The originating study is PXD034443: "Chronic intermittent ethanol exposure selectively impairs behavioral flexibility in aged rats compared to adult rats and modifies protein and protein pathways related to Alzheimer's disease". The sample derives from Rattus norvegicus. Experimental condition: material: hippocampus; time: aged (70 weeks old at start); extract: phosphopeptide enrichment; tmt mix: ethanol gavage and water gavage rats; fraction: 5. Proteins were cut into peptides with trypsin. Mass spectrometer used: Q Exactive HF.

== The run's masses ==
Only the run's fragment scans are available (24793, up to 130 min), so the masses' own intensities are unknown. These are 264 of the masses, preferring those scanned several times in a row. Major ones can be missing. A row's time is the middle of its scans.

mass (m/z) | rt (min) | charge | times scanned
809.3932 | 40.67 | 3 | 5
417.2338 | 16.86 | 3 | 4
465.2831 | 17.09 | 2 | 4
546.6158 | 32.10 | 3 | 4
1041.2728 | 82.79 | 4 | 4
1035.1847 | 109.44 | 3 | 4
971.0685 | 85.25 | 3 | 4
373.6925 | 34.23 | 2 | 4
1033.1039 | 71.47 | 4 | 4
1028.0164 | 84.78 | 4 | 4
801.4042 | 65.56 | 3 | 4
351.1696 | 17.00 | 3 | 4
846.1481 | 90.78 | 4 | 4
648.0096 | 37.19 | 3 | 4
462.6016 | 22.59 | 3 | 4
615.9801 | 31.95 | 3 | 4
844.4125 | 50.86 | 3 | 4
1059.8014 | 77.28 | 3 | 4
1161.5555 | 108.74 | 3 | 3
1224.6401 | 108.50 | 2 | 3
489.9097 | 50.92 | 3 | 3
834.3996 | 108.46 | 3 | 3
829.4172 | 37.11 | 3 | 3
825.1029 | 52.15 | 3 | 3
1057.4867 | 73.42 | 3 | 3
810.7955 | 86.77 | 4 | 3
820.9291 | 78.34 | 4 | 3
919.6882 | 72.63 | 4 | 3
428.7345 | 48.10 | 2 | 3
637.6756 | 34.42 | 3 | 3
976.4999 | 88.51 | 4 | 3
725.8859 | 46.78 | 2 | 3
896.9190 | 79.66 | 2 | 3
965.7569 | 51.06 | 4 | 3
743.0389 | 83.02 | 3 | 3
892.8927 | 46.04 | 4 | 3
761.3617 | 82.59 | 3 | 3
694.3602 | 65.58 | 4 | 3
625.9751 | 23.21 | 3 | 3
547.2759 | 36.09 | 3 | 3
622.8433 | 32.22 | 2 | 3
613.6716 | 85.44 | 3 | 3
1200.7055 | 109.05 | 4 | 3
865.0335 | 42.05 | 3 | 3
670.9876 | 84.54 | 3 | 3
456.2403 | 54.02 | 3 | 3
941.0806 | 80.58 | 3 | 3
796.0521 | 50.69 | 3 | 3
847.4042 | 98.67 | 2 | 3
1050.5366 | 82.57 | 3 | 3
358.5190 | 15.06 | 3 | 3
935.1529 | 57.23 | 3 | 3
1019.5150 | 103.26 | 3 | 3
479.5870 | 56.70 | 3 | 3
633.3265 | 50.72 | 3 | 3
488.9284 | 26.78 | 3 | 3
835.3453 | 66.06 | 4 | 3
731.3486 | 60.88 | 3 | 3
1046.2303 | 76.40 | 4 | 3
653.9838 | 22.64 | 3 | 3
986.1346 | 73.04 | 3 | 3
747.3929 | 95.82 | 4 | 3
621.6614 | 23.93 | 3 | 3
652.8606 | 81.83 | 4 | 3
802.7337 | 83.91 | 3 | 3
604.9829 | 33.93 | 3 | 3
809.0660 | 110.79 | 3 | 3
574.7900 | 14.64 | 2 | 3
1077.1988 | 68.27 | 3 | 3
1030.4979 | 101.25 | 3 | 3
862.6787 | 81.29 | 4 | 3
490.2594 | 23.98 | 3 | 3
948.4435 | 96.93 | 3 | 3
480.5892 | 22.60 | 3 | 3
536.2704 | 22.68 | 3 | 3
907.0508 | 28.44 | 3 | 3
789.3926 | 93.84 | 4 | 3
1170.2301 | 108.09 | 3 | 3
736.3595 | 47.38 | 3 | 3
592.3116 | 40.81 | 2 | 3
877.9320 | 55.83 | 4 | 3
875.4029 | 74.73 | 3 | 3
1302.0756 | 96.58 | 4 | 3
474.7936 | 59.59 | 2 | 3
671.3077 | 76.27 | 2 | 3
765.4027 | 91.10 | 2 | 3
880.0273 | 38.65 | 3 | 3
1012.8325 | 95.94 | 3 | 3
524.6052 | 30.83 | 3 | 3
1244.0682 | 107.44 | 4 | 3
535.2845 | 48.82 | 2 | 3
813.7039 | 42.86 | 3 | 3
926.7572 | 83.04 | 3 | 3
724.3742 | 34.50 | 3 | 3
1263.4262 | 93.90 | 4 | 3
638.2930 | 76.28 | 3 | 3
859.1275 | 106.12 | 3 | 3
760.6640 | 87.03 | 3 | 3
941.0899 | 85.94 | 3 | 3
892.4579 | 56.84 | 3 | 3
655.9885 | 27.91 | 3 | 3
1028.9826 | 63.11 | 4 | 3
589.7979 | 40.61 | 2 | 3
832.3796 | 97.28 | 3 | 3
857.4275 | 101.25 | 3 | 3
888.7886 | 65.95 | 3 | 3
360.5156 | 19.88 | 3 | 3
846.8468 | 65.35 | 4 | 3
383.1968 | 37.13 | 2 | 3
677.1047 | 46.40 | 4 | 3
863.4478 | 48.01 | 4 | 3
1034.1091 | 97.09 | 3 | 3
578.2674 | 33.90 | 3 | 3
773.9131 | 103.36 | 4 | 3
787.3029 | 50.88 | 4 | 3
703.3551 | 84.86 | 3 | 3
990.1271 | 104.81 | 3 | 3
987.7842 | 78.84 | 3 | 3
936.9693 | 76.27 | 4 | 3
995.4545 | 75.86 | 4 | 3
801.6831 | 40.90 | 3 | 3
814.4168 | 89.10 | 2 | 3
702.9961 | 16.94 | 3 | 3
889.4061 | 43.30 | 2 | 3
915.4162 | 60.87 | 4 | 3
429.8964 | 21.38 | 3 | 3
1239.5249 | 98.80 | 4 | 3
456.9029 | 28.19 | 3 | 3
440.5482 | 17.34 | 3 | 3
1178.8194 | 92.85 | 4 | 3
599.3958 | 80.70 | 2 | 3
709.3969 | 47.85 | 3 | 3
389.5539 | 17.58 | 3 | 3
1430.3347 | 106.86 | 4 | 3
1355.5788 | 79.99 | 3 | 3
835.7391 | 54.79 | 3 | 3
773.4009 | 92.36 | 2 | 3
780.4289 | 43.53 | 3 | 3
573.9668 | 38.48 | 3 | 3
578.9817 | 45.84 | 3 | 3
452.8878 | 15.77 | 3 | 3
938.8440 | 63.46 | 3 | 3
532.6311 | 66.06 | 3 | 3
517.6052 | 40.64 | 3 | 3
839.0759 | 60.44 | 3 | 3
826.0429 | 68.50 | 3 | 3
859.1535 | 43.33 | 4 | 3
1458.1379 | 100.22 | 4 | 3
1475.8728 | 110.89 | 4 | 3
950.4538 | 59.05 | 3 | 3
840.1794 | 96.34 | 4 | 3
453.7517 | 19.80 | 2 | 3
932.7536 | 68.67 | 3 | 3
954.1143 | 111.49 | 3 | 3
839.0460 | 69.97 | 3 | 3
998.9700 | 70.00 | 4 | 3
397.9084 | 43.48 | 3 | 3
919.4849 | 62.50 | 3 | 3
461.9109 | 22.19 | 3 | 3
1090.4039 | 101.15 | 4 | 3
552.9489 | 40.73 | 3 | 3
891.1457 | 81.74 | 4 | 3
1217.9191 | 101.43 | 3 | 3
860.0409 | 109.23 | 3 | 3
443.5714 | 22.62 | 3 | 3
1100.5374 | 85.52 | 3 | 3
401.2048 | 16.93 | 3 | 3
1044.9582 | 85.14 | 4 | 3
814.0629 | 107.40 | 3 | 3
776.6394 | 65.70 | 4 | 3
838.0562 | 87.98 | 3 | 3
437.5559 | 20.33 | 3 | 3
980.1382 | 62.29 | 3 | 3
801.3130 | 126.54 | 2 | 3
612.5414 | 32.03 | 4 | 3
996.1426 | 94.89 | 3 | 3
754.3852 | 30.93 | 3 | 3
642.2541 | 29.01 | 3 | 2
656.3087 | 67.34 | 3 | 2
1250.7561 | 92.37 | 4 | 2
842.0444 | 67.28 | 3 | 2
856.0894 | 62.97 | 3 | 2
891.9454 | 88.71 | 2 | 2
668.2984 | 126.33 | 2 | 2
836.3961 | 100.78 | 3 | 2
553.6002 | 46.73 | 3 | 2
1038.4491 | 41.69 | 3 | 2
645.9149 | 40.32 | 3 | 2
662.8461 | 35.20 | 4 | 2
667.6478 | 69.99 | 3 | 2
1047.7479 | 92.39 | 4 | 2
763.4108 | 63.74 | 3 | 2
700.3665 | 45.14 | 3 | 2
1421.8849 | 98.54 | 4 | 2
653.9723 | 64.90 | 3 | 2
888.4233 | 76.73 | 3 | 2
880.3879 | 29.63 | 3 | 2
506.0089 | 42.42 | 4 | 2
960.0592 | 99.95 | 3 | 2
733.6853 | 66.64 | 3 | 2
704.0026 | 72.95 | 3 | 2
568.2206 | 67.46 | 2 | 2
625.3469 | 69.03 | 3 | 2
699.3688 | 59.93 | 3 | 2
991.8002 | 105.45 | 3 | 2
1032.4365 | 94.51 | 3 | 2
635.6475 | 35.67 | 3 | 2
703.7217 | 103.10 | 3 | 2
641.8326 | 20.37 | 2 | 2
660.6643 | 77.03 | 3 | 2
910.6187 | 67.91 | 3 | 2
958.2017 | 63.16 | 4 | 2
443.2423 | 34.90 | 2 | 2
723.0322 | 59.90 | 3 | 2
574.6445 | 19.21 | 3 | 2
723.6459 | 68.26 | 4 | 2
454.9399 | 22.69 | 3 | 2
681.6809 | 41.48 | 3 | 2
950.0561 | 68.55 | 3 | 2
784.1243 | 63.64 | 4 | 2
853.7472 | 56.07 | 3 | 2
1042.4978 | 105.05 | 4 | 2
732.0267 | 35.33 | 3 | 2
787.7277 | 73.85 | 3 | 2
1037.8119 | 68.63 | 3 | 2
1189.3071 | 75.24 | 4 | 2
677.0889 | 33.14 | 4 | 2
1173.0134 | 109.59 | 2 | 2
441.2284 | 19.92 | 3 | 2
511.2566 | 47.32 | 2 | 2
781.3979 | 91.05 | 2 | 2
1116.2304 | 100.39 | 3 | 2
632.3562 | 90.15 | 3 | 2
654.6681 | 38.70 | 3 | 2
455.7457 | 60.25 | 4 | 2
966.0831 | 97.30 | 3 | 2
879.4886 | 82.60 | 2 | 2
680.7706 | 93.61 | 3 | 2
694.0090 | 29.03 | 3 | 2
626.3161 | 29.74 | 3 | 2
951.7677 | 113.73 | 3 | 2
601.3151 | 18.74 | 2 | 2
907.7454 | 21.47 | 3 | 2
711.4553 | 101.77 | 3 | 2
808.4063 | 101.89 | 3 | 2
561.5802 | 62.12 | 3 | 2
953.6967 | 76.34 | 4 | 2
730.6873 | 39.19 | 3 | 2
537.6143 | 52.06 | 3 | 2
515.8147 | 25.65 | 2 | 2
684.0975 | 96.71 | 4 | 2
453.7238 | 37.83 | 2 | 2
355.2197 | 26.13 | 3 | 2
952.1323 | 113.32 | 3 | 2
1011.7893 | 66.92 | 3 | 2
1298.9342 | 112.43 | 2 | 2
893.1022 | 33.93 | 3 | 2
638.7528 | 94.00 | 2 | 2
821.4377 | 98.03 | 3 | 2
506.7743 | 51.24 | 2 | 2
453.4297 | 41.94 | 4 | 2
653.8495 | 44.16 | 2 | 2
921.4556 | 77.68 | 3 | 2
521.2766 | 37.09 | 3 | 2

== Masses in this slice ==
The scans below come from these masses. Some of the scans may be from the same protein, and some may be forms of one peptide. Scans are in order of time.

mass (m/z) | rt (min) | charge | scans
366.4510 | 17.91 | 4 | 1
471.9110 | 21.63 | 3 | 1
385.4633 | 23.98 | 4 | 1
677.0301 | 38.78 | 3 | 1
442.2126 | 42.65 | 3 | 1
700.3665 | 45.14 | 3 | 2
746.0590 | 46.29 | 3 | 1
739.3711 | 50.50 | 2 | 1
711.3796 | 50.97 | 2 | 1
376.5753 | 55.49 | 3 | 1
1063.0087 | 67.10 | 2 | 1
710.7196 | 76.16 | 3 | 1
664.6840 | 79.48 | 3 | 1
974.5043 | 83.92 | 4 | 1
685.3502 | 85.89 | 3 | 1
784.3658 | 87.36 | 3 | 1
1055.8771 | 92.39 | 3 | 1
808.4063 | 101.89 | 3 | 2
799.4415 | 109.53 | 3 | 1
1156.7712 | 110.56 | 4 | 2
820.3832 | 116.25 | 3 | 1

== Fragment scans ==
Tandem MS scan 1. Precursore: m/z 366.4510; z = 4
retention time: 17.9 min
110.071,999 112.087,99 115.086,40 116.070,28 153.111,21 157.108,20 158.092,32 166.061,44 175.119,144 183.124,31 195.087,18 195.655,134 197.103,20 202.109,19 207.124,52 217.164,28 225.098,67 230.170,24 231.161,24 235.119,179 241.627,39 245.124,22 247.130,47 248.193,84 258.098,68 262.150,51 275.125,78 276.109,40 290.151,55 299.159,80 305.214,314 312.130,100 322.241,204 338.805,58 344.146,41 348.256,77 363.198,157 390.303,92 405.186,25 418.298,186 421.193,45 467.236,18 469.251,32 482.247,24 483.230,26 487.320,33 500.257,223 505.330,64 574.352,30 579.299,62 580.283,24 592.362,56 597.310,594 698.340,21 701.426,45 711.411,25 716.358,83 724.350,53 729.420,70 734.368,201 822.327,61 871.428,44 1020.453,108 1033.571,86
Ions assigned: 175.119 is y1, 262.150 is y2, 363.198 is y3, 500.257 is y4, 597.310 is y5, 299.159 is y5 2+, 734.368 is y6, 871.428 is y7, 418.298 is b1, 505.330 is b2, 592.362 is b3, 729.420 is b4, 157.108 is y1-H2O, 158.092 is y1-NH3, 245.124 is y2-NH3, 482.247 is y4-H2O, 483.230 is y4-NH3, 241.627 is y4-H2O 2+, 579.299 is y5-H2O, 580.283 is y5-NH3, 290.151 is y5-H2O 2+, 716.358 is y6-H2O, 487.320 is b2-H2O, 574.352 is b3-H2O, 711.411 is b4-H2O, 390.303 is a1, 701.426 is a4, 197.103 is internal-SH-CO, 207.124 is internal-HP-CO, 225.098 is internal-SH, 235.119 is internal-HP, 247.130 is internal-HH-CO, 275.125 is internal-HH, 312.130 is internal-SSH, 110.071 is imm(H), 112.087 is imm(R-NH3), 305.214 is intact tag
Sequence: (tmtpro)-ISSHHPHTSR
P(correct): 0.99
Could also be: none found
Protein: Proteasome inhibitor PI31 subunit (Psmf1, Q5XIU5)

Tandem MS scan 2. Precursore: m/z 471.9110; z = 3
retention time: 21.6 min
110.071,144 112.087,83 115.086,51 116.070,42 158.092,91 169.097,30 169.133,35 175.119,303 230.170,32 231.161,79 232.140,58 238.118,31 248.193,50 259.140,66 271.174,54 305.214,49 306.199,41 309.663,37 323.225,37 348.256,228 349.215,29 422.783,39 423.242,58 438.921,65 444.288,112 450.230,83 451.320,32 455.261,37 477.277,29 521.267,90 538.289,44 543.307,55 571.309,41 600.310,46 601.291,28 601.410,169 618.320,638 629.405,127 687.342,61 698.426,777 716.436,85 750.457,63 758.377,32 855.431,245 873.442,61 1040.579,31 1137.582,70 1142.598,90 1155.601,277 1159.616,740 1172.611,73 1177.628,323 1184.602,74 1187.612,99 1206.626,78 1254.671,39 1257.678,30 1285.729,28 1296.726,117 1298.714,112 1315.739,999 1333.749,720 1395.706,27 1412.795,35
Ions assigned: 175.119 is y1, 450.230 is y4, 521.267 is y5, 618.320 is y6, 309.663 is y6 2+, 231.161 is b1 2+, 629.405 is b3, 158.092 is y1-NH3, 259.140 is y2-NH3, 600.310 is y6-H2O, 601.291 is y6-NH3, 687.342 is y7-H3PO4, 758.377 is y8-H3PO4, 855.431 is y9-H3PO4, 271.174 is b2-NH3 2+, 306.199 is b3-H2O 2+, 698.426 is b4-H3PO4, 477.277 is b7-H3PO4 2+, 1040.579 is b8-H3PO4, 601.410 is a3, 112.087 is imm(R-NH3), 305.214 is intact tag
Sequence: (tmtpro)-RPAS(ph)PASSTR
P(correct): 0.99
Could also be: none found
Protein: LisH domain-containing protein ARMC9 (Armc9_predicted, A6JWG4)

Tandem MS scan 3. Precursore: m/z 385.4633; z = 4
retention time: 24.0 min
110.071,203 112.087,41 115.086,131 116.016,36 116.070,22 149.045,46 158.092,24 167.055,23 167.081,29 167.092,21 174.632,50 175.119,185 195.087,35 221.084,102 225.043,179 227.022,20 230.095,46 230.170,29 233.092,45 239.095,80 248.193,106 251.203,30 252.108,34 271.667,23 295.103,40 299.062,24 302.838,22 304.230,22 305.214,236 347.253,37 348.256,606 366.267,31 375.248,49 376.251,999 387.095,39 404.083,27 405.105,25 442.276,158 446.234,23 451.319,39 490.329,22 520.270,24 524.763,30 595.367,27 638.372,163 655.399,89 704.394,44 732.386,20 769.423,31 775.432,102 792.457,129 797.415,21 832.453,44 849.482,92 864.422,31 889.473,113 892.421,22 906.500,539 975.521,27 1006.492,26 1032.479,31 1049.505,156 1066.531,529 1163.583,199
Ions assigned: 175.119 is y1, 442.276 is y4, 655.399 is y6, 792.457 is y7, 849.482 is y8, 906.500 is y9, 302.838 is y9 3+, 1066.531 is y10, 1163.583 is y11, 376.251 is b1, 158.092 is y1-NH3, 638.372 is y6-NH3, 775.432 is y7-NH3, 832.453 is y8-NH3, 889.473 is y9-NH3, 1049.505 is y10-NH3, 348.256 is a1, 167.092 is internal-GH-CO, 195.087 is internal-GH, 252.108 is internal-GGH, 110.071 is imm(H), 112.087 is imm(R-NH3), 305.214 is intact tag
Sequence: (tmtpro)-APC(cam)GGHGRPGIR
P(correct): 0.99
Could also be: none found
Protein: Hyaluronan and proteoglycan link protein 2 (Hapln2, Q9ESM2)

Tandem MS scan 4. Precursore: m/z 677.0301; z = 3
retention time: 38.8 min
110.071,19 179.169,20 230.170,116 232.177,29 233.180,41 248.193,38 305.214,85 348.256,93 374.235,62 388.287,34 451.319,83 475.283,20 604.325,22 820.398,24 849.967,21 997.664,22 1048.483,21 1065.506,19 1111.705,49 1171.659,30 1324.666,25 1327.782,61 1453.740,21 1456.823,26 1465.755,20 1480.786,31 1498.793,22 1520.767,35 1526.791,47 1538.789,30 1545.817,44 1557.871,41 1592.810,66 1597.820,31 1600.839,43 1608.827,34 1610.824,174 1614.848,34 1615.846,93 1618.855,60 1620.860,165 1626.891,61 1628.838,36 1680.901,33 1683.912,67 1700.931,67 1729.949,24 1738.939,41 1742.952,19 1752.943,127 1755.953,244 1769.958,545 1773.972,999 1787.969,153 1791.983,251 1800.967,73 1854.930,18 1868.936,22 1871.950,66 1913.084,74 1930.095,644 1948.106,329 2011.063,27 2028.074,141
Ions assigned: 451.319 is y1, 997.664 is y3, 1111.705 is y4, 1327.782 is y6, 1456.823 is y7, 1557.871 is y8, 475.283 is b2-H3PO4, 604.325 is b3-H3PO4, 820.398 is b5-H3PO4, 1048.483 is b7-H3PO4, 1480.786 is b8-H3PO4, 305.214 is intact tag
Sequence: (tmtpro)-S(ph)TESENNK(tmtpro)K(tmtpro)
P(correct): 0.85
Could also be: none found
Protein: NADH:ubiquinone oxidoreductase subunit V3 (Ndufv3, G3V644)

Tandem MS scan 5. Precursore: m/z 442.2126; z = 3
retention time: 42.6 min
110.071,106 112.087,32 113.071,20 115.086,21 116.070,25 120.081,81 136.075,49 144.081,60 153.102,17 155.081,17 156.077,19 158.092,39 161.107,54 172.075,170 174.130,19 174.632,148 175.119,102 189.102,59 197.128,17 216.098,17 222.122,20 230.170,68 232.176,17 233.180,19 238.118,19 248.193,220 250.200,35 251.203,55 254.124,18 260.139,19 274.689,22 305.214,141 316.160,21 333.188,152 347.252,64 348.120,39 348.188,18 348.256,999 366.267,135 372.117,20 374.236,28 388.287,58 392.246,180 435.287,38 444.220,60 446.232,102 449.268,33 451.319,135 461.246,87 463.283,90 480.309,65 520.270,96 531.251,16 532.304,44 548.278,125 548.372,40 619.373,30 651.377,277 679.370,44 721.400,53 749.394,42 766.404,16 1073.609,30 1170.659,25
Ions assigned: 175.119 is y1, 333.188 is y3, 461.246 is y4, 548.278 is y5, 392.246 is b1, 463.283 is b2, 158.092 is y1-NH3, 316.160 is y3-NH3, 444.220 is y4-NH3, 222.122 is y4-H2O 2+, 531.251 is y5-NH3, 532.304 is b3-H3PO4, 679.370 is b4-H3PO4, 766.404 is b5-H3PO4, 435.287 is a2, 112.087 is imm(R-NH3), 120.081 is imm(F), 305.214 is intact tag
Sequence: (tmtpro)-SAS(ph)FSQGTR
P(correct): 0.99
Could also be: none found
Protein: GRB2-associated-binding protein 2 (Gab2, Q9EQH1)

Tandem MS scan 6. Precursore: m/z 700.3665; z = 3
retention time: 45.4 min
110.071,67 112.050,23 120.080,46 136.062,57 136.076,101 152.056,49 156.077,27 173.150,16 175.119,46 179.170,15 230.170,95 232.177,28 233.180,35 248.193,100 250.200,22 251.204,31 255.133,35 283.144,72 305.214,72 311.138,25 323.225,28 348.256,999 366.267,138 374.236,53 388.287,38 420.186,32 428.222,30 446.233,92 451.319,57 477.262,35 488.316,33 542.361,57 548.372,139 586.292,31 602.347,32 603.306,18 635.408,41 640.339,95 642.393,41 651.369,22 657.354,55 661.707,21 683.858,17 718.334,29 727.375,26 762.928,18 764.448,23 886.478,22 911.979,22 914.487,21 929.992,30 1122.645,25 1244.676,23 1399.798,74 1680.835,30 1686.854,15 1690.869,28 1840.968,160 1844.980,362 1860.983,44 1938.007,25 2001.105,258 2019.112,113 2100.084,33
Ions assigned: 451.319 is y1, 548.372 is y2, 635.408 is y3, 764.448 is y4, 642.393 is y6 2+, 477.262 is b2, 762.928 is y9-H3PO4 2+, 603.306 is b4-H3PO4, 718.334 is b5-H3PO4, 683.858 is b8-H3PO4 2+, 727.375 is b9-H3PO4 2+, 305.214 is intact tag
Sequence: (tmtpro)-GDGS(ph)DSK(tmtpro)ESPK(tmtpro)
P(correct): 0.90
Could also be: none found
Protein: La ribonucleoprotein 1, translational regulator (Larp1, A0A8I6GJC3)

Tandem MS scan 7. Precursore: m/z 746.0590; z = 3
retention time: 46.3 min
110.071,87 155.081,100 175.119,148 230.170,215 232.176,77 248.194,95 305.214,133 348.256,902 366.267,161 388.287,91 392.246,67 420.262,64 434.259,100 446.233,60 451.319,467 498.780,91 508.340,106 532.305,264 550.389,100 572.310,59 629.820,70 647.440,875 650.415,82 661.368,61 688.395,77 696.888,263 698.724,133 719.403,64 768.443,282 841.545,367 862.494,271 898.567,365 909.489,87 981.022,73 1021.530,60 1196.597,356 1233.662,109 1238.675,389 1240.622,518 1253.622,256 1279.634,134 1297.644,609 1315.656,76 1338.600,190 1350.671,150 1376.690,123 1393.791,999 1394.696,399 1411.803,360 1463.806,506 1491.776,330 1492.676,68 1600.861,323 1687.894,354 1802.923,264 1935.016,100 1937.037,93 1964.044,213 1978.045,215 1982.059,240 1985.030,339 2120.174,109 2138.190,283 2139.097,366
Ions assigned: 451.319 is y1, 550.389 is y2, 647.440 is y3, 841.545 is y5, 898.567 is y6, 1338.600 is b8, 1492.676 is b10, 768.443 is b4-H3PO4, 434.259 is b5-H3PO4 2+, 498.780 is b6-H3PO4 2+, 1240.622 is b8-H3PO4, 1297.644 is b9-H3PO4, 1394.696 is b10-H3PO4, 110.071 is imm(H), 305.214 is intact tag
Sequence: (tmtpro)-RHTS(ph)VEEDGPPPVK(tmtpro)
P(correct): 0.70
Could also be: (tmtpro)-RHT(ph)SVEEDGPPPVK(tmtpro) (prob. 0.30)
The peaks do not settle the modification site.
Protein: Histone-lysine N-methyltransferase NSD3 (Nsd3, D3ZK47)

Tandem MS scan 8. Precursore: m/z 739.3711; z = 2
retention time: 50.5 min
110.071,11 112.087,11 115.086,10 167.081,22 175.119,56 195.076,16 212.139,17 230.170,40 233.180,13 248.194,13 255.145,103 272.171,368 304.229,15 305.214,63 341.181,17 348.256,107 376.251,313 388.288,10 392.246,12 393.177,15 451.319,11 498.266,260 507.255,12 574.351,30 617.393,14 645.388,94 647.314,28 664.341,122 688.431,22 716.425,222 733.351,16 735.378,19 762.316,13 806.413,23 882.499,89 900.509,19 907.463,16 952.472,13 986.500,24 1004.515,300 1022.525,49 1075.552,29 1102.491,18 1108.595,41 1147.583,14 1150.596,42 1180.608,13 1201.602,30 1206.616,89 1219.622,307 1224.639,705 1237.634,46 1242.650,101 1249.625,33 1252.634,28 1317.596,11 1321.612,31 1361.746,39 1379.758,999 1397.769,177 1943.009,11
Ions assigned: 175.119 is y1, 272.171 is y2, 498.266 is y4, 762.316 is y6, 1102.491 is y10, 376.251 is b1, 574.351 is b3, 645.388 is b4, 716.425 is b5, 255.145 is y2-NH3, 664.341 is y6-H3PO4, 735.378 is y7-H3PO4, 806.413 is y8-H3PO4, 907.463 is y9-H3PO4, 1004.515 is y10-H3PO4, 882.499 is b7-H3PO4, 1108.595 is b9-H3PO4, 348.256 is a1, 617.393 is a4, 688.431 is a5, 341.181 is internal-PTAA, 112.087 is imm(R-NH3), 305.214 is intact tag
Sequence: (tmtpro)-APTAAPS(ph)PEPR
P(correct): 0.99
Could also be: none found
Protein: Scaffold attachment factor B1 (Safb, O88453)

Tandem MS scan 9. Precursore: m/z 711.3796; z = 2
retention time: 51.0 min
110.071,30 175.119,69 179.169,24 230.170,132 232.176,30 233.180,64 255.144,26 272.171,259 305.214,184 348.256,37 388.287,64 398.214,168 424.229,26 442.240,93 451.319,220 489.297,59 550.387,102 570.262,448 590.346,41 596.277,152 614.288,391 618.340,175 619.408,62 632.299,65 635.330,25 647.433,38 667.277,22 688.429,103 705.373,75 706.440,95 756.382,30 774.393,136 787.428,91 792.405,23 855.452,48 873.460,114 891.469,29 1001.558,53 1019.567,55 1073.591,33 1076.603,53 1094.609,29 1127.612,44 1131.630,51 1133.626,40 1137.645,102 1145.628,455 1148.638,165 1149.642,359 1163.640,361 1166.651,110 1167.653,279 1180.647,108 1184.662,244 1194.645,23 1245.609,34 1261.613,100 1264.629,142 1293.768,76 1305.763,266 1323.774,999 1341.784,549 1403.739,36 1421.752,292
Ions assigned: 451.319 is y1, 550.387 is y2, 489.297 is b2, 618.340 is b3, 705.373 is b4, 619.408 is y3-H3PO4, 706.440 is y4-H3PO4, 774.393 is b5-H3PO4, 873.460 is b6-H3PO4, 590.346 is a3, 1421.752 is precursor, 305.214 is intact tag
Sequence: (tmtpro)-PSESS(ph)VK(tmtpro)
P(correct): 0.85
Could also be: none found

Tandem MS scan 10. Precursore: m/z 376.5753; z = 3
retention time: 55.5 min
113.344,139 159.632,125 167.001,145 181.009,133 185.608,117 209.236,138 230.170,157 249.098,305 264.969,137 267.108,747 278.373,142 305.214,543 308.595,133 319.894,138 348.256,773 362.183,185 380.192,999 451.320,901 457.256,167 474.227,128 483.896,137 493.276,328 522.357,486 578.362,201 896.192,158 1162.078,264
Ions assigned: 451.320 is y1, 522.357 is y2, 267.108 is b2, 380.192 is b3, 493.276 is b4, 249.098 is b2-H2O, 362.183 is b3-H2O, 305.214 is intact tag
Sequence: EHLLLAK(tmtpro)
P(correct): 0.99
Could also be: none found
Protein: Elongation factor Tu, mitochondrial (Tufm, P85834)

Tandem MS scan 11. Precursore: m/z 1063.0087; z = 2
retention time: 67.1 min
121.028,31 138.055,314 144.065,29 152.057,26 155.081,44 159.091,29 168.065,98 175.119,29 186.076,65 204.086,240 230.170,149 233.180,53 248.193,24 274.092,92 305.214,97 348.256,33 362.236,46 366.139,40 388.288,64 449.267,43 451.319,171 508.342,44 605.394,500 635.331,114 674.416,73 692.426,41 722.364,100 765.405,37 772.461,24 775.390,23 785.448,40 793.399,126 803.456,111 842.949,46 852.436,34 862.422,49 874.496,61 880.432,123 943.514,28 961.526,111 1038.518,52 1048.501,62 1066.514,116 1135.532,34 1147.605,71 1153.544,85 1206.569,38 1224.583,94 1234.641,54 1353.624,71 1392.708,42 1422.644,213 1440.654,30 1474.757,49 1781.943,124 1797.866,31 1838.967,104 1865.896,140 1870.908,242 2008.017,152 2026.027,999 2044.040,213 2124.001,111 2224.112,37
Ions assigned: 451.319 is y1, 508.342 is y2, 605.394 is y3, 362.236 is b1, 449.267 is b2, 635.331 is b4, 722.364 is b5, 793.399 is b6, 880.432 is b7, 1066.514 is b8, 1153.544 is b9, 1224.583 is b10, 1353.624 is b11, 674.416 is y4-H3PO4, 803.456 is y5-H3PO4, 874.496 is y6-H3PO4, 961.526 is y7-H3PO4, 1147.605 is y8-H3PO4, 1234.641 is y9-H3PO4, 1392.708 is y11-H3PO4, 775.390 is b6-H2O, 862.422 is b7-H2O, 1048.501 is b8-H2O, 1135.532 is b9-H2O, 1206.569 is b10-H2O, 1422.644 is b12-H3PO4, 765.405 is a6, 852.436 is a7, 1038.518 is a8, 159.091 is imm(W), 305.214 is intact tag
Sequence: (tmtpro)-GSGESASWSAES(ph)PGK(tmtpro)
P(correct): 0.99
Could also be: none found
Protein: GRB2-associated-binding protein 2 (Gab2, Q9EQH1)

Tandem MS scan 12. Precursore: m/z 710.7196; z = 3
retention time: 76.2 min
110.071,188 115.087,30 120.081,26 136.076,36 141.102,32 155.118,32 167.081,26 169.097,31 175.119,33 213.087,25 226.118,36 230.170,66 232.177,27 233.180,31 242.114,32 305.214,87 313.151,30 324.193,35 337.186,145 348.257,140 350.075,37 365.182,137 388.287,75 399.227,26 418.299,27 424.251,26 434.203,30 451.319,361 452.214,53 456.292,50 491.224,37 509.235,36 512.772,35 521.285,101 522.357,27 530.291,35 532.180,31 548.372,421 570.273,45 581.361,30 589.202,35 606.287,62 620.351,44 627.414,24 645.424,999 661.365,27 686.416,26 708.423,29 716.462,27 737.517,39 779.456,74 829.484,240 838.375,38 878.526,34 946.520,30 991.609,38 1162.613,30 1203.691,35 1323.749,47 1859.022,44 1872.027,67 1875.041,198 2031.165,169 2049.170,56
Ions assigned: 451.319 is y1, 708.423 is y3, 779.456 is y4, 878.526 is y5, 991.609 is y6, 1203.691 is y8, 324.193 is b3 2+, 570.273 is b7 2+, 829.484 is b5-H3PO4, 521.285 is b7-H3PO4 2+, 305.214 is intact tag
Sequence: (tmtpro)-EGRLS(ph)PDIVAEQK(tmtpro)
P(correct): 0.99
Could also be: none found
Protein: NAD(P)H dehydrogenase [quinone] 1 (Nqo1, P05982)

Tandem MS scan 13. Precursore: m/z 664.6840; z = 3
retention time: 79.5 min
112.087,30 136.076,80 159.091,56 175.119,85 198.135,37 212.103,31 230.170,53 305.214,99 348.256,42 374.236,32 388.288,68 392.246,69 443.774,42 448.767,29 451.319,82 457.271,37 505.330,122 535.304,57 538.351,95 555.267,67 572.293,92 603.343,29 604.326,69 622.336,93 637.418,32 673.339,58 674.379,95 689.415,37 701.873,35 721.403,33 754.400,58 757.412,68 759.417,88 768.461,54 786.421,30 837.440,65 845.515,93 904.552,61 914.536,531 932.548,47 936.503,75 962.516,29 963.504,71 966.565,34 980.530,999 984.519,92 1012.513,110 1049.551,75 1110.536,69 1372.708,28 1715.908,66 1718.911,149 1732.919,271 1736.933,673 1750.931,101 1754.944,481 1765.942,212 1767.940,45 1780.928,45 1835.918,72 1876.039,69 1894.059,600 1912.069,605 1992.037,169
Ions assigned: 175.119 is y1, 572.293 is y4, 673.339 is y5, 786.421 is y6, 980.530 is y8, 392.246 is b1, 505.330 is b2, 689.415 is b4, 845.515 is b5, 1012.513 is b6, 555.267 is y4-NH3, 962.516 is y8-H2O, 963.504 is y8-NH3, 1049.551 is y9-H3PO4, 914.536 is b6-H3PO4, 701.873 is b10-H2O 2+, 984.519 is a6, 1992.037 is precursor, 112.087 is imm(R-NH3), 159.091 is imm(W), 305.214 is intact tag
Sequence: (tmtpro)-SLPSRS(ph)PPITPNWR
P(correct): 0.99
Could also be: none found
Protein: protein-tyrosine-phosphatase (Ptpn3, A0ABK0L0K4)

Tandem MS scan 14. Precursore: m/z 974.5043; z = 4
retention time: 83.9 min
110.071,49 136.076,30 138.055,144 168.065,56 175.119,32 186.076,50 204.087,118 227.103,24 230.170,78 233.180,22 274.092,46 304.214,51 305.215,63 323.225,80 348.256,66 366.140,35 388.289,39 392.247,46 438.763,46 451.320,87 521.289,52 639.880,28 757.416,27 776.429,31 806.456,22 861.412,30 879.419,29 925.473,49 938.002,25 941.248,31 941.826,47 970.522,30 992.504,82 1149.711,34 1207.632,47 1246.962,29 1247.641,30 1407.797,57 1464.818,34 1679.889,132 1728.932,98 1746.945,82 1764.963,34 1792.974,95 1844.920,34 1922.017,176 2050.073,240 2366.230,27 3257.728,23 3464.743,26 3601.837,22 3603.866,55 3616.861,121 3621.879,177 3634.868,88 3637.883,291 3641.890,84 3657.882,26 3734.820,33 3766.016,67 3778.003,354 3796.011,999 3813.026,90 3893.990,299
Ions assigned: 451.320 is y1, 304.214 is y2 2+, 438.763 is y5 2+, 1844.920 is y14, 392.247 is b1, 521.289 is b2, 1149.711 is b5, 639.880 is b6 2+, 1407.797 is b7, 1464.818 is b8, 776.429 is b9 2+, 2366.230 is b16, 1247.641 is b17 2+, 1746.945 is y14-H3PO4, 938.002 is y15-H3PO4 2+, 305.215 is intact tag
Sequence: (tmtpro)-SEPVK(tmtpro)EEGSELEQPFAQATS(ph)SVGPDRK(tmtpro)
P(correct): 0.40
Could also be: (tmtpro)-SEPVK(tmtpro)EEGSELEQPFAQATSS(ph)VGPDRK(tmtpro) (prob. 0.30); (tmtpro)-SEPVK(tmtpro)EEGSELEQPFAQAT(ph)SSVGPDRK(tmtpro) (prob. 0.20)
The peaks do not settle the modification site.
Protein: Scaffold attachment factor B1 (Safb, O88453)

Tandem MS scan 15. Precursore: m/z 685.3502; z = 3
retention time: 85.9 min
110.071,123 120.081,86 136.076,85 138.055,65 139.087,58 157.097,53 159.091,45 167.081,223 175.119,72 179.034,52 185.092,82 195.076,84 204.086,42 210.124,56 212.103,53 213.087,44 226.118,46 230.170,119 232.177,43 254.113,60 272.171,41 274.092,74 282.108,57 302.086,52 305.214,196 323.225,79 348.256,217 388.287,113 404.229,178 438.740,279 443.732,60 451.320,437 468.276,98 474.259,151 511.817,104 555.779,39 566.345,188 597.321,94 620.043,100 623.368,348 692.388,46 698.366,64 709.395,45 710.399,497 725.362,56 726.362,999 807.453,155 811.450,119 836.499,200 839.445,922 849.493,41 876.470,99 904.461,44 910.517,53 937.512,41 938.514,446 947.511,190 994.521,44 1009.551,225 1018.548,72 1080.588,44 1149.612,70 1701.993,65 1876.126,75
Ions assigned: 451.320 is y1, 566.345 is y2, 623.368 is y3, 710.399 is y4, 807.453 is y5, 404.229 is y5 2+, 468.276 is b1, 597.321 is b2, 726.362 is b3, 839.445 is b4, 938.514 is b5, 1009.551 is b6, 1080.588 is b7, 692.388 is y4-H2O, 876.470 is y6-H3PO4, 438.740 is y6-H3PO4 2+, 947.511 is y7-H3PO4, 474.259 is y7-H3PO4 2+, 1018.548 is y8-H3PO4, 1149.612 is b8-H3PO4, 698.366 is a3, 811.450 is a4, 910.517 is a5, 157.097 is internal-PS-CO, 167.081 is internal-PS-H2O, 185.092 is internal-PS, 136.076 is imm(Y), 305.214 is intact tag
Sequence: (tmtpro)-YEEIVAAS(ph)PSGDK(tmtpro)
P(correct): 0.99
Could also be: none found
Protein: Proline rich and Gla domain 3 (Prrg3, M0R4Y6)

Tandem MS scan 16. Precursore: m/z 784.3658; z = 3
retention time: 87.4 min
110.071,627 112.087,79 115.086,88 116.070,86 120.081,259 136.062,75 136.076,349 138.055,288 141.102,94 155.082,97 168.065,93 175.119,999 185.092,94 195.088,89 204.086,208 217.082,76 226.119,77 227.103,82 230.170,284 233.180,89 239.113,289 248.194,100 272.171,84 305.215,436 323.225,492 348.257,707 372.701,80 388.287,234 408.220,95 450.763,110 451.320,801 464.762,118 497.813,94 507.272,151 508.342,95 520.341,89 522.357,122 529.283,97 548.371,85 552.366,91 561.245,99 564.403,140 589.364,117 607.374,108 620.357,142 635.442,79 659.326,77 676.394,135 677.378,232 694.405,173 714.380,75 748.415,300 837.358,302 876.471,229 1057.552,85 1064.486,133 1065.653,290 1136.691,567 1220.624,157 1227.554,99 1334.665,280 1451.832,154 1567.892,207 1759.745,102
Ions assigned: 451.320 is y1, 507.272 is b2, 620.357 is b3, 677.378 is b4, 748.415 is b5, 876.471 is b6, 520.341 is y2-H3PO4, 607.374 is y3-H3PO4, 694.405 is y4-H3PO4, 305.215 is intact tag
Sequence: (tmtpro)-SDIGAQQSGMS(ph)LSSS(ph)K(tmtpro)
P(correct): 0.50
Could also be: (tmtpro)-SDIGAQQS(ph)GMSLSSS(ph)K(tmtpro) (prob. 0.25); (tmtpro)-SDIGAQQSGMS(ph)LSS(ph)SK(tmtpro) (prob. 0.10); (tmtpro)-SDIGAQQS(ph)GMSLSS(ph)SK(tmtpro) (prob. 0.05)
The peaks do not settle the modification site.
Protein: Septin (Septin8, A0A0G2K7G7)

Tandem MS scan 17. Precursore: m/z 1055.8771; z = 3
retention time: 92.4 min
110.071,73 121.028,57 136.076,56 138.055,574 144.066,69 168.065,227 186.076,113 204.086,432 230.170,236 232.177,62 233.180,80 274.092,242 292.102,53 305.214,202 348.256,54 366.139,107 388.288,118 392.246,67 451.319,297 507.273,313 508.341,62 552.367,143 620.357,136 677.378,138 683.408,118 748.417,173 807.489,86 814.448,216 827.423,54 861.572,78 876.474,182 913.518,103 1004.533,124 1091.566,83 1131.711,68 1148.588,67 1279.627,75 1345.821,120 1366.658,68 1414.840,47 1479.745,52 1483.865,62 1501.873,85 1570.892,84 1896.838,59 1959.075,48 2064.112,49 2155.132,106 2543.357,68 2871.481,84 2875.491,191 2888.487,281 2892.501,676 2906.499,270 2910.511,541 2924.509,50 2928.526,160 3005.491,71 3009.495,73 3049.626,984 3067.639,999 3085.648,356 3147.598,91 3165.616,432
Ions assigned: 451.319 is y1, 552.367 is y2, 683.408 is y3, 814.448 is y4, 913.518 is y5, 1345.821 is y6, 392.246 is b1, 507.273 is b2, 620.357 is b3, 677.378 is b4, 748.417 is b5, 876.474 is b6, 1004.533 is b7, 1091.566 is b8, 1148.588 is b9, 1279.627 is b10, 1366.658 is b11, 1479.745 is b12, 1414.840 is y7-H3PO4, 1501.873 is y8-H3PO4, 2064.112 is y14-H3PO4, 2155.132 is b16-H3PO4, 3165.616 is precursor, 305.214 is intact tag
Sequence: (tmtpro)-SDIGAQQSGMSLSSS(ph)K(tmtpro)VMMTK(tmtpro)
P(correct): 0.90
Could also be: (tmtpro)-SDIGAQQSGMSLSS(ph)SK(tmtpro)VMMTK(tmtpro) (prob. 0.05)
The peaks do not settle the modification site.
Protein: Septin (Septin8, A0A0G2K7G7)

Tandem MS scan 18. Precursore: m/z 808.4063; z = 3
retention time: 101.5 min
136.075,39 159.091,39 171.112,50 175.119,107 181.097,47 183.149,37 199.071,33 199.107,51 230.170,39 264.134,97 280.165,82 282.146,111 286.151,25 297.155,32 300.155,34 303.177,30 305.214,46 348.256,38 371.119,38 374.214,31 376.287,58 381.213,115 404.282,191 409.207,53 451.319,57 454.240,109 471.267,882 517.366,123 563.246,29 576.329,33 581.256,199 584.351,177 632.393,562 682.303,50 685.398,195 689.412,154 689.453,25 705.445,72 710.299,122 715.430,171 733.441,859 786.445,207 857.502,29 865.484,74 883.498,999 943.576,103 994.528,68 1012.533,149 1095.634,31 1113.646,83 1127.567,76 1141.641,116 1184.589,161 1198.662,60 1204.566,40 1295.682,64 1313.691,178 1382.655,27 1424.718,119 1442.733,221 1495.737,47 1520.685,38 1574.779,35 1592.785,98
Ions assigned: 175.119 is y1, 303.177 is y2, 374.214 is y3, 471.267 is y4, 584.351 is y5, 685.398 is y6, 786.445 is y7, 883.498 is y8, 1012.533 is y9, 1127.567 is y10, 1184.589 is y11, 404.282 is b1, 517.366 is b2, 632.393 is b3, 733.441 is b4, 943.576 is b6, 286.151 is y2-NH3, 454.240 is y4-NH3, 865.484 is y8-H2O, 994.528 is y9-H2O, 1382.655 is y13-H3PO4, 1495.737 is y14-H3PO4, 1592.785 is y15-H3PO4, 715.430 is b4-H2O, 1141.641 is b8-H3PO4, 1198.662 is b9-H3PO4, 1313.691 is b10-H3PO4, 1442.733 is b11-H3PO4, 376.287 is a1, 705.445 is a4, 171.112 is internal-TP-CO, 181.097 is internal-TP-H2O, 199.107 is internal-TP, 282.146 is internal-PTT-H2O, 297.155 is internal-PAQ, 300.155 is internal-PTT, 305.214 is intact tag
Sequence: (tmtpro)-VLDTPLS(ph)EGDEPTTLPAQR
P(correct): 0.99
Could also be: none found
Protein: Spectrin beta chain (LOC314251, A6HCB4)

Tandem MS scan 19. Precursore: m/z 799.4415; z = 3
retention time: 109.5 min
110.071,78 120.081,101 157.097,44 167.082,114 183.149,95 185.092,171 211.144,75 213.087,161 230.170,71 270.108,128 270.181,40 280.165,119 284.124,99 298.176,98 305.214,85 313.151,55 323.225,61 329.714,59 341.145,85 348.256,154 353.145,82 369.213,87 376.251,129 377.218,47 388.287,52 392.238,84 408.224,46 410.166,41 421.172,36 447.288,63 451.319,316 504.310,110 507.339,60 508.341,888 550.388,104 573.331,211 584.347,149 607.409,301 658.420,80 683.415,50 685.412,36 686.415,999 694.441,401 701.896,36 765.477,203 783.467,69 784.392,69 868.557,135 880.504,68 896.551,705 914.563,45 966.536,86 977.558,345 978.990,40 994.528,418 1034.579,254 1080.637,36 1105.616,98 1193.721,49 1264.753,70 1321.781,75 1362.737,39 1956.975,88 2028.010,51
Ions assigned: 451.319 is y1, 508.341 is y2, 607.409 is y3, 694.441 is y4, 765.477 is y5, 880.504 is y6, 977.558 is y7, 1034.579 is y8, 1105.616 is y9, 701.896 is y12 2+, 376.251 is b1, 504.310 is b2, 784.392 is b4, 994.528 is b6, 1362.737 is b10, 573.331 is b3-H3PO4, 686.415 is b4-H3PO4, 783.467 is b5-H3PO4, 896.551 is b6-H3PO4, 1080.637 is b8-H3PO4, 1193.721 is b9-H3PO4, 1264.753 is b10-H3PO4, 1321.781 is b11-H3PO4, 348.256 is a1, 966.536 is a6, 157.097 is internal-VG, 167.082 is internal-PS-H2O, 183.149 is internal-LP-CO, 185.092 is internal-PS, 211.144 is internal-LP, 213.087 is internal-PD, 270.108 is internal-GPD, 280.165 is internal-LPS-H2O, 284.124 is internal-PDA, 298.176 is internal-LPS, 341.145 is internal-AGPD, 369.213 is internal-PSLA, 305.214 is intact tag
Sequence: (tmtpro)-AQS(ph)LPLPSLAGPDASVGK(tmtpro)
P(correct): 0.99
Could also be: none found
Protein: Spectrin beta chain (LOC314251, A6HCB4)

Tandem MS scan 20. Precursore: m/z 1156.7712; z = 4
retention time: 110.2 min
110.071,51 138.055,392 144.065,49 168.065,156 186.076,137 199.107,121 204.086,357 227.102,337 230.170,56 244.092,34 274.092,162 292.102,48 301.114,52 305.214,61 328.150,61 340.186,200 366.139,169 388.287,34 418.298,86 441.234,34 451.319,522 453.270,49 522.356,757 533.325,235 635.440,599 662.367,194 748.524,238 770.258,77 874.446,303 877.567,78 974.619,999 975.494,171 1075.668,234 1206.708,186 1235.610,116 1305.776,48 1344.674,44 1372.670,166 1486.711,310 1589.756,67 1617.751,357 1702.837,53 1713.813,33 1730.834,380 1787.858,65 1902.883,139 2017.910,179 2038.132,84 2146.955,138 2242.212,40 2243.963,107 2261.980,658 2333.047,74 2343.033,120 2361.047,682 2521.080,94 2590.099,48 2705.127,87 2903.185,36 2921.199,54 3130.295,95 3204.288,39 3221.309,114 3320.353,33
Ions assigned: 451.319 is y1, 522.356 is y2, 635.440 is y3, 748.524 is y4, 877.567 is y5, 974.619 is y6, 1075.668 is y7, 1206.708 is y8, 1305.776 is y9, 418.298 is b1, 533.325 is b2, 662.367 is b3, 874.446 is b5, 975.494 is b6, 1235.610 is b8, 1372.670 is b9, 1486.711 is b10, 1617.751 is b11, 1730.834 is b12, 1787.858 is b13, 1902.883 is b14, 2017.910 is b15, 2146.955 is b16, 2261.980 is b17, 2361.047 is b18, 2521.080 is b19, 1713.813 is b12-NH3, 2243.963 is b17-H2O, 2343.033 is b18-H2O, 2590.099 is b20-H3PO4, 2705.127 is b21-H3PO4, 2921.199 is b23-H3PO4, 3221.309 is b26-H3PO4, 3320.353 is b27-H3PO4, 1344.674 is a9, 1589.756 is a11, 1702.837 is a12, 2333.047 is a18, 199.107 is internal-TP, 227.102 is internal-EP, 244.092 is internal-NE, 301.114 is internal-EGN, 328.150 is internal-TPE, 340.186 is internal-PEI, 441.234 is internal-TPEI, 453.270 is internal-PEIL, 110.071 is imm(H), 305.214 is intact tag
Sequence: (tmtpro)-IDEPDTPYHNMIGDDEDVC(cam)S(ph)DSEGNEVMTPEILAK(tmtpro)
P(correct): 0.75
Could also be: (tmtpro)-IDEPDTPYHNMIGDDEDVC(cam)SDS(ph)EGNEVMTPEILAK(tmtpro) (prob. 0.25)
The peaks do not settle the modification site.
Protein: Protein phosphatase inhibitor 2 (Ppp1r2, P50411)

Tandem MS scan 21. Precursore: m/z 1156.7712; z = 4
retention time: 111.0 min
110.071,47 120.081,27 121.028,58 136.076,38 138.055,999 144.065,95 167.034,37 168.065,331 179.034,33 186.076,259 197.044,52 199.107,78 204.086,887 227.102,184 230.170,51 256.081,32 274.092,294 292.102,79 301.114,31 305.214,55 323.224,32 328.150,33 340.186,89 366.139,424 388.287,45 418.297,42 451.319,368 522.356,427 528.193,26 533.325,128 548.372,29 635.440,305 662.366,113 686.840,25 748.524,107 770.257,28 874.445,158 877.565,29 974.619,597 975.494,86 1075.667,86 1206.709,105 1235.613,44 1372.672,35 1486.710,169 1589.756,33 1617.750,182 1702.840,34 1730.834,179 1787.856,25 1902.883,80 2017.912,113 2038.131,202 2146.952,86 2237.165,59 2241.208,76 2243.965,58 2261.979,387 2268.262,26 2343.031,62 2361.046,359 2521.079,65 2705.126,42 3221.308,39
Ions assigned: 451.319 is y1, 522.356 is y2, 635.440 is y3, 748.524 is y4, 877.565 is y5, 974.619 is y6, 1075.667 is y7, 1206.709 is y8, 418.297 is b1, 533.325 is b2, 662.366 is b3, 874.445 is b5, 975.494 is b6, 1235.613 is b8, 1372.672 is b9, 686.840 is b9 2+, 1486.710 is b10, 1617.750 is b11, 1730.834 is b12, 1787.856 is b13, 1902.883 is b14, 2017.912 is b15, 2146.952 is b16, 2261.979 is b17, 2361.046 is b18, 2521.079 is b19, 2243.965 is b17-H2O, 2343.031 is b18-H2O, 2705.126 is b21-H3PO4, 3221.308 is b26-H3PO4, 1589.756 is a11, 1702.840 is a12, 199.107 is internal-TP, 227.102 is internal-EP, 301.114 is internal-EGN, 328.150 is internal-TPE, 340.186 is internal-PEI, 110.071 is imm(H), 136.076 is imm(Y), 305.214 is intact tag
Sequence: (tmtpro)-IDEPDTPYHNMIGDDEDVC(cam)S(ph)DSEGNEVMTPEILAK(tmtpro)
P(correct): 0.65
Could also be: (tmtpro)-IDEPDTPYHNMIGDDEDVC(cam)SDS(ph)EGNEVMTPEILAK(tmtpro) (prob. 0.30)
The peaks do not settle the modification site.
Protein: Protein phosphatase inhibitor 2 (Ppp1r2, P50411)

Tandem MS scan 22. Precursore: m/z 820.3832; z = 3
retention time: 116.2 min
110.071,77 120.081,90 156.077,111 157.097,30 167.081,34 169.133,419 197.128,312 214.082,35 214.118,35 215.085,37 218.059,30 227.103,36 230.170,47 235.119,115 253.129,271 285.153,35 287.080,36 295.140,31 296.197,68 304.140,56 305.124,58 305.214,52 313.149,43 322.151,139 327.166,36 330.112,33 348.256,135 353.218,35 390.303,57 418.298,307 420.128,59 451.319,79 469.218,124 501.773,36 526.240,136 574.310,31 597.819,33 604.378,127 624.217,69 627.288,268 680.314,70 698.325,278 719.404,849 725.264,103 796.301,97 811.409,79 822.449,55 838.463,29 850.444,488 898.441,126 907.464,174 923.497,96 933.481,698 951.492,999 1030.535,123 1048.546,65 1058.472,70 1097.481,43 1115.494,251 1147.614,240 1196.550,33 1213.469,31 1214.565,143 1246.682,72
Ions assigned: 156.077 is y1, 253.129 is y2, 420.128 is y3, 624.217 is y5, 725.264 is y6, 796.301 is y7, 1213.469 is y11, 418.298 is b1, 604.378 is b2, 719.404 is b3, 850.444 is b4, 951.492 is b5, 1048.546 is b6, 1147.614 is b7, 1246.682 is b8, 235.119 is y2-H2O, 322.151 is y3-H3PO4, 469.218 is y4-H3PO4, 526.240 is y5-H3PO4, 627.288 is y6-H3PO4, 698.325 is y7-H3PO4, 811.409 is y8-H3PO4, 898.441 is y9-H3PO4, 1058.472 is y10-H3PO4, 1115.494 is y11-H3PO4, 1214.565 is y12-H3PO4, 933.481 is b5-H2O, 1030.535 is b6-H2O, 390.303 is a1, 822.449 is a4, 923.497 is a5, 157.097 is internal-VG, 169.133 is internal-PV-CO, 197.128 is internal-PV, 218.059 is internal-GC(cam), 296.197 is internal-PVV, 353.218 is internal-PVVG, 110.071 is imm(H), 120.081 is imm(F), 305.214 is intact tag
Sequence: (tmtpro)-IWDMTPVVGC(cam)SLATGFS(ph)PH
P(correct): 0.99
Could also be: none found
Protein: WD repeat and FYVE domain-containing protein 1 (Wdfy1, A0A0G2K3L8)

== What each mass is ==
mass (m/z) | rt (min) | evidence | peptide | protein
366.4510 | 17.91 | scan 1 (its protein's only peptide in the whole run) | (tmtpro)-ISSHHPHTSR | Psmf1 (rests on one peptide)
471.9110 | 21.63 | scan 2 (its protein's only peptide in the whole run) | (tmtpro)-RPAS(ph)PASSTR | LisH domain-containing protein ARMC9 (A6JWG4) (rests on one peptide)
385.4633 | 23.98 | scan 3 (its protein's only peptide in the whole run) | (tmtpro)-APC(cam)GGHGRPGIR | Hapln2 (rests on one peptide)
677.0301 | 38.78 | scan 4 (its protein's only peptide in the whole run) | (tmtpro)-S(ph)TESENNK(tmtpro)K(tmtpro) | Ndufv3 (rests on one peptide)
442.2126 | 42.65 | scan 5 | (tmtpro)-SAS(ph)FSQGTR | Gab2
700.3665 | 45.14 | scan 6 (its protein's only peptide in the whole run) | (tmtpro)-GDGS(ph)DSK(tmtpro)ESPK(tmtpro) | Larp1 (rests on one peptide)
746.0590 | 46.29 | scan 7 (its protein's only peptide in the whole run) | (tmtpro)-RHTS(ph)VEEDGPPPVK(tmtpro) (site uncertain) | Nsd3 (rests on one peptide)
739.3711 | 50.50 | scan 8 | (tmtpro)-APTAAPS(ph)PEPR | Safb
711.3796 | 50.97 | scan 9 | (tmtpro)-PSESS(ph)VK(tmtpro) | -
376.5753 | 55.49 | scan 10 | EHLLLAK(tmtpro) | Tufm
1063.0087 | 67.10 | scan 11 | (tmtpro)-GSGESASWSAES(ph)PGK(tmtpro) | Gab2
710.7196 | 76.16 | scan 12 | (tmtpro)-EGRLS(ph)PDIVAEQK(tmtpro) | Nqo1
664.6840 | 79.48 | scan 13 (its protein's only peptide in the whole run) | (tmtpro)-SLPSRS(ph)PPITPNWR | Ptpn3 (rests on one peptide)
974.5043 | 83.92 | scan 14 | (tmtpro)-SEPVK(tmtpro)EEGSELEQPFAQATS(ph)SVGPDRK(tmtpro) (site uncertain) | Safb
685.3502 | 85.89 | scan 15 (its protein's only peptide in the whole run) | (tmtpro)-YEEIVAAS(ph)PSGDK(tmtpro) | Prrg3 (rests on one peptide)
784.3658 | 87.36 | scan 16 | (tmtpro)-SDIGAQQSGMS(ph)LSSS(ph)K(tmtpro) (site uncertain) | Septin8
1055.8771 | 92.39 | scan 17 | (tmtpro)-SDIGAQQSGMSLSSS(ph)K(tmtpro)VMMTK(tmtpro) (site uncertain) | Septin8
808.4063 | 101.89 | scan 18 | (tmtpro)-VLDTPLS(ph)EGDEPTTLPAQR | Spectrin beta chain (A6HCB4)
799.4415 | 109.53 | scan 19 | (tmtpro)-AQS(ph)LPLPSLAGPDASVGK(tmtpro) | Spectrin beta chain (A6HCB4)
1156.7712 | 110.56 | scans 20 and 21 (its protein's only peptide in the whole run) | (tmtpro)-IDEPDTPYHNMIGDDEDVC(cam)S(ph)DSEGNEVMTPEILAK(tmtpro) (site uncertain) | Ppp1r2 (rests on one peptide)
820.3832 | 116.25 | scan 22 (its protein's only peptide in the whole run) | (tmtpro)-IWDMTPVVGC(cam)SLATGFS(ph)PH | Wdfy1 (rests on one peptide)

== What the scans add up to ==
- Scans 5 and 11: 2 peptides of GRB2-associated-binding protein 2 (Gab2, Q9EQH1). These scans cover residues 209-217 and 412-426 of its 665 residues.
- Scans 8 and 14: 2 peptides of Scaffold attachment factor B1 (Safb, O88453). These scans cover residues 226-252 and 360-370 of its 931 residues.
- Scans 16 and 17: 2 peptides of Septin (Septin8, A0A0G2K7G7). These scans cover residues 431-451 of its 483 residues.
- Scans 18 and 19: 2 peptides of Spectrin beta chain (LOC314251, A6HCB4). These scans cover residues 2174-2192 and 2316-2333 of its 2347 residues.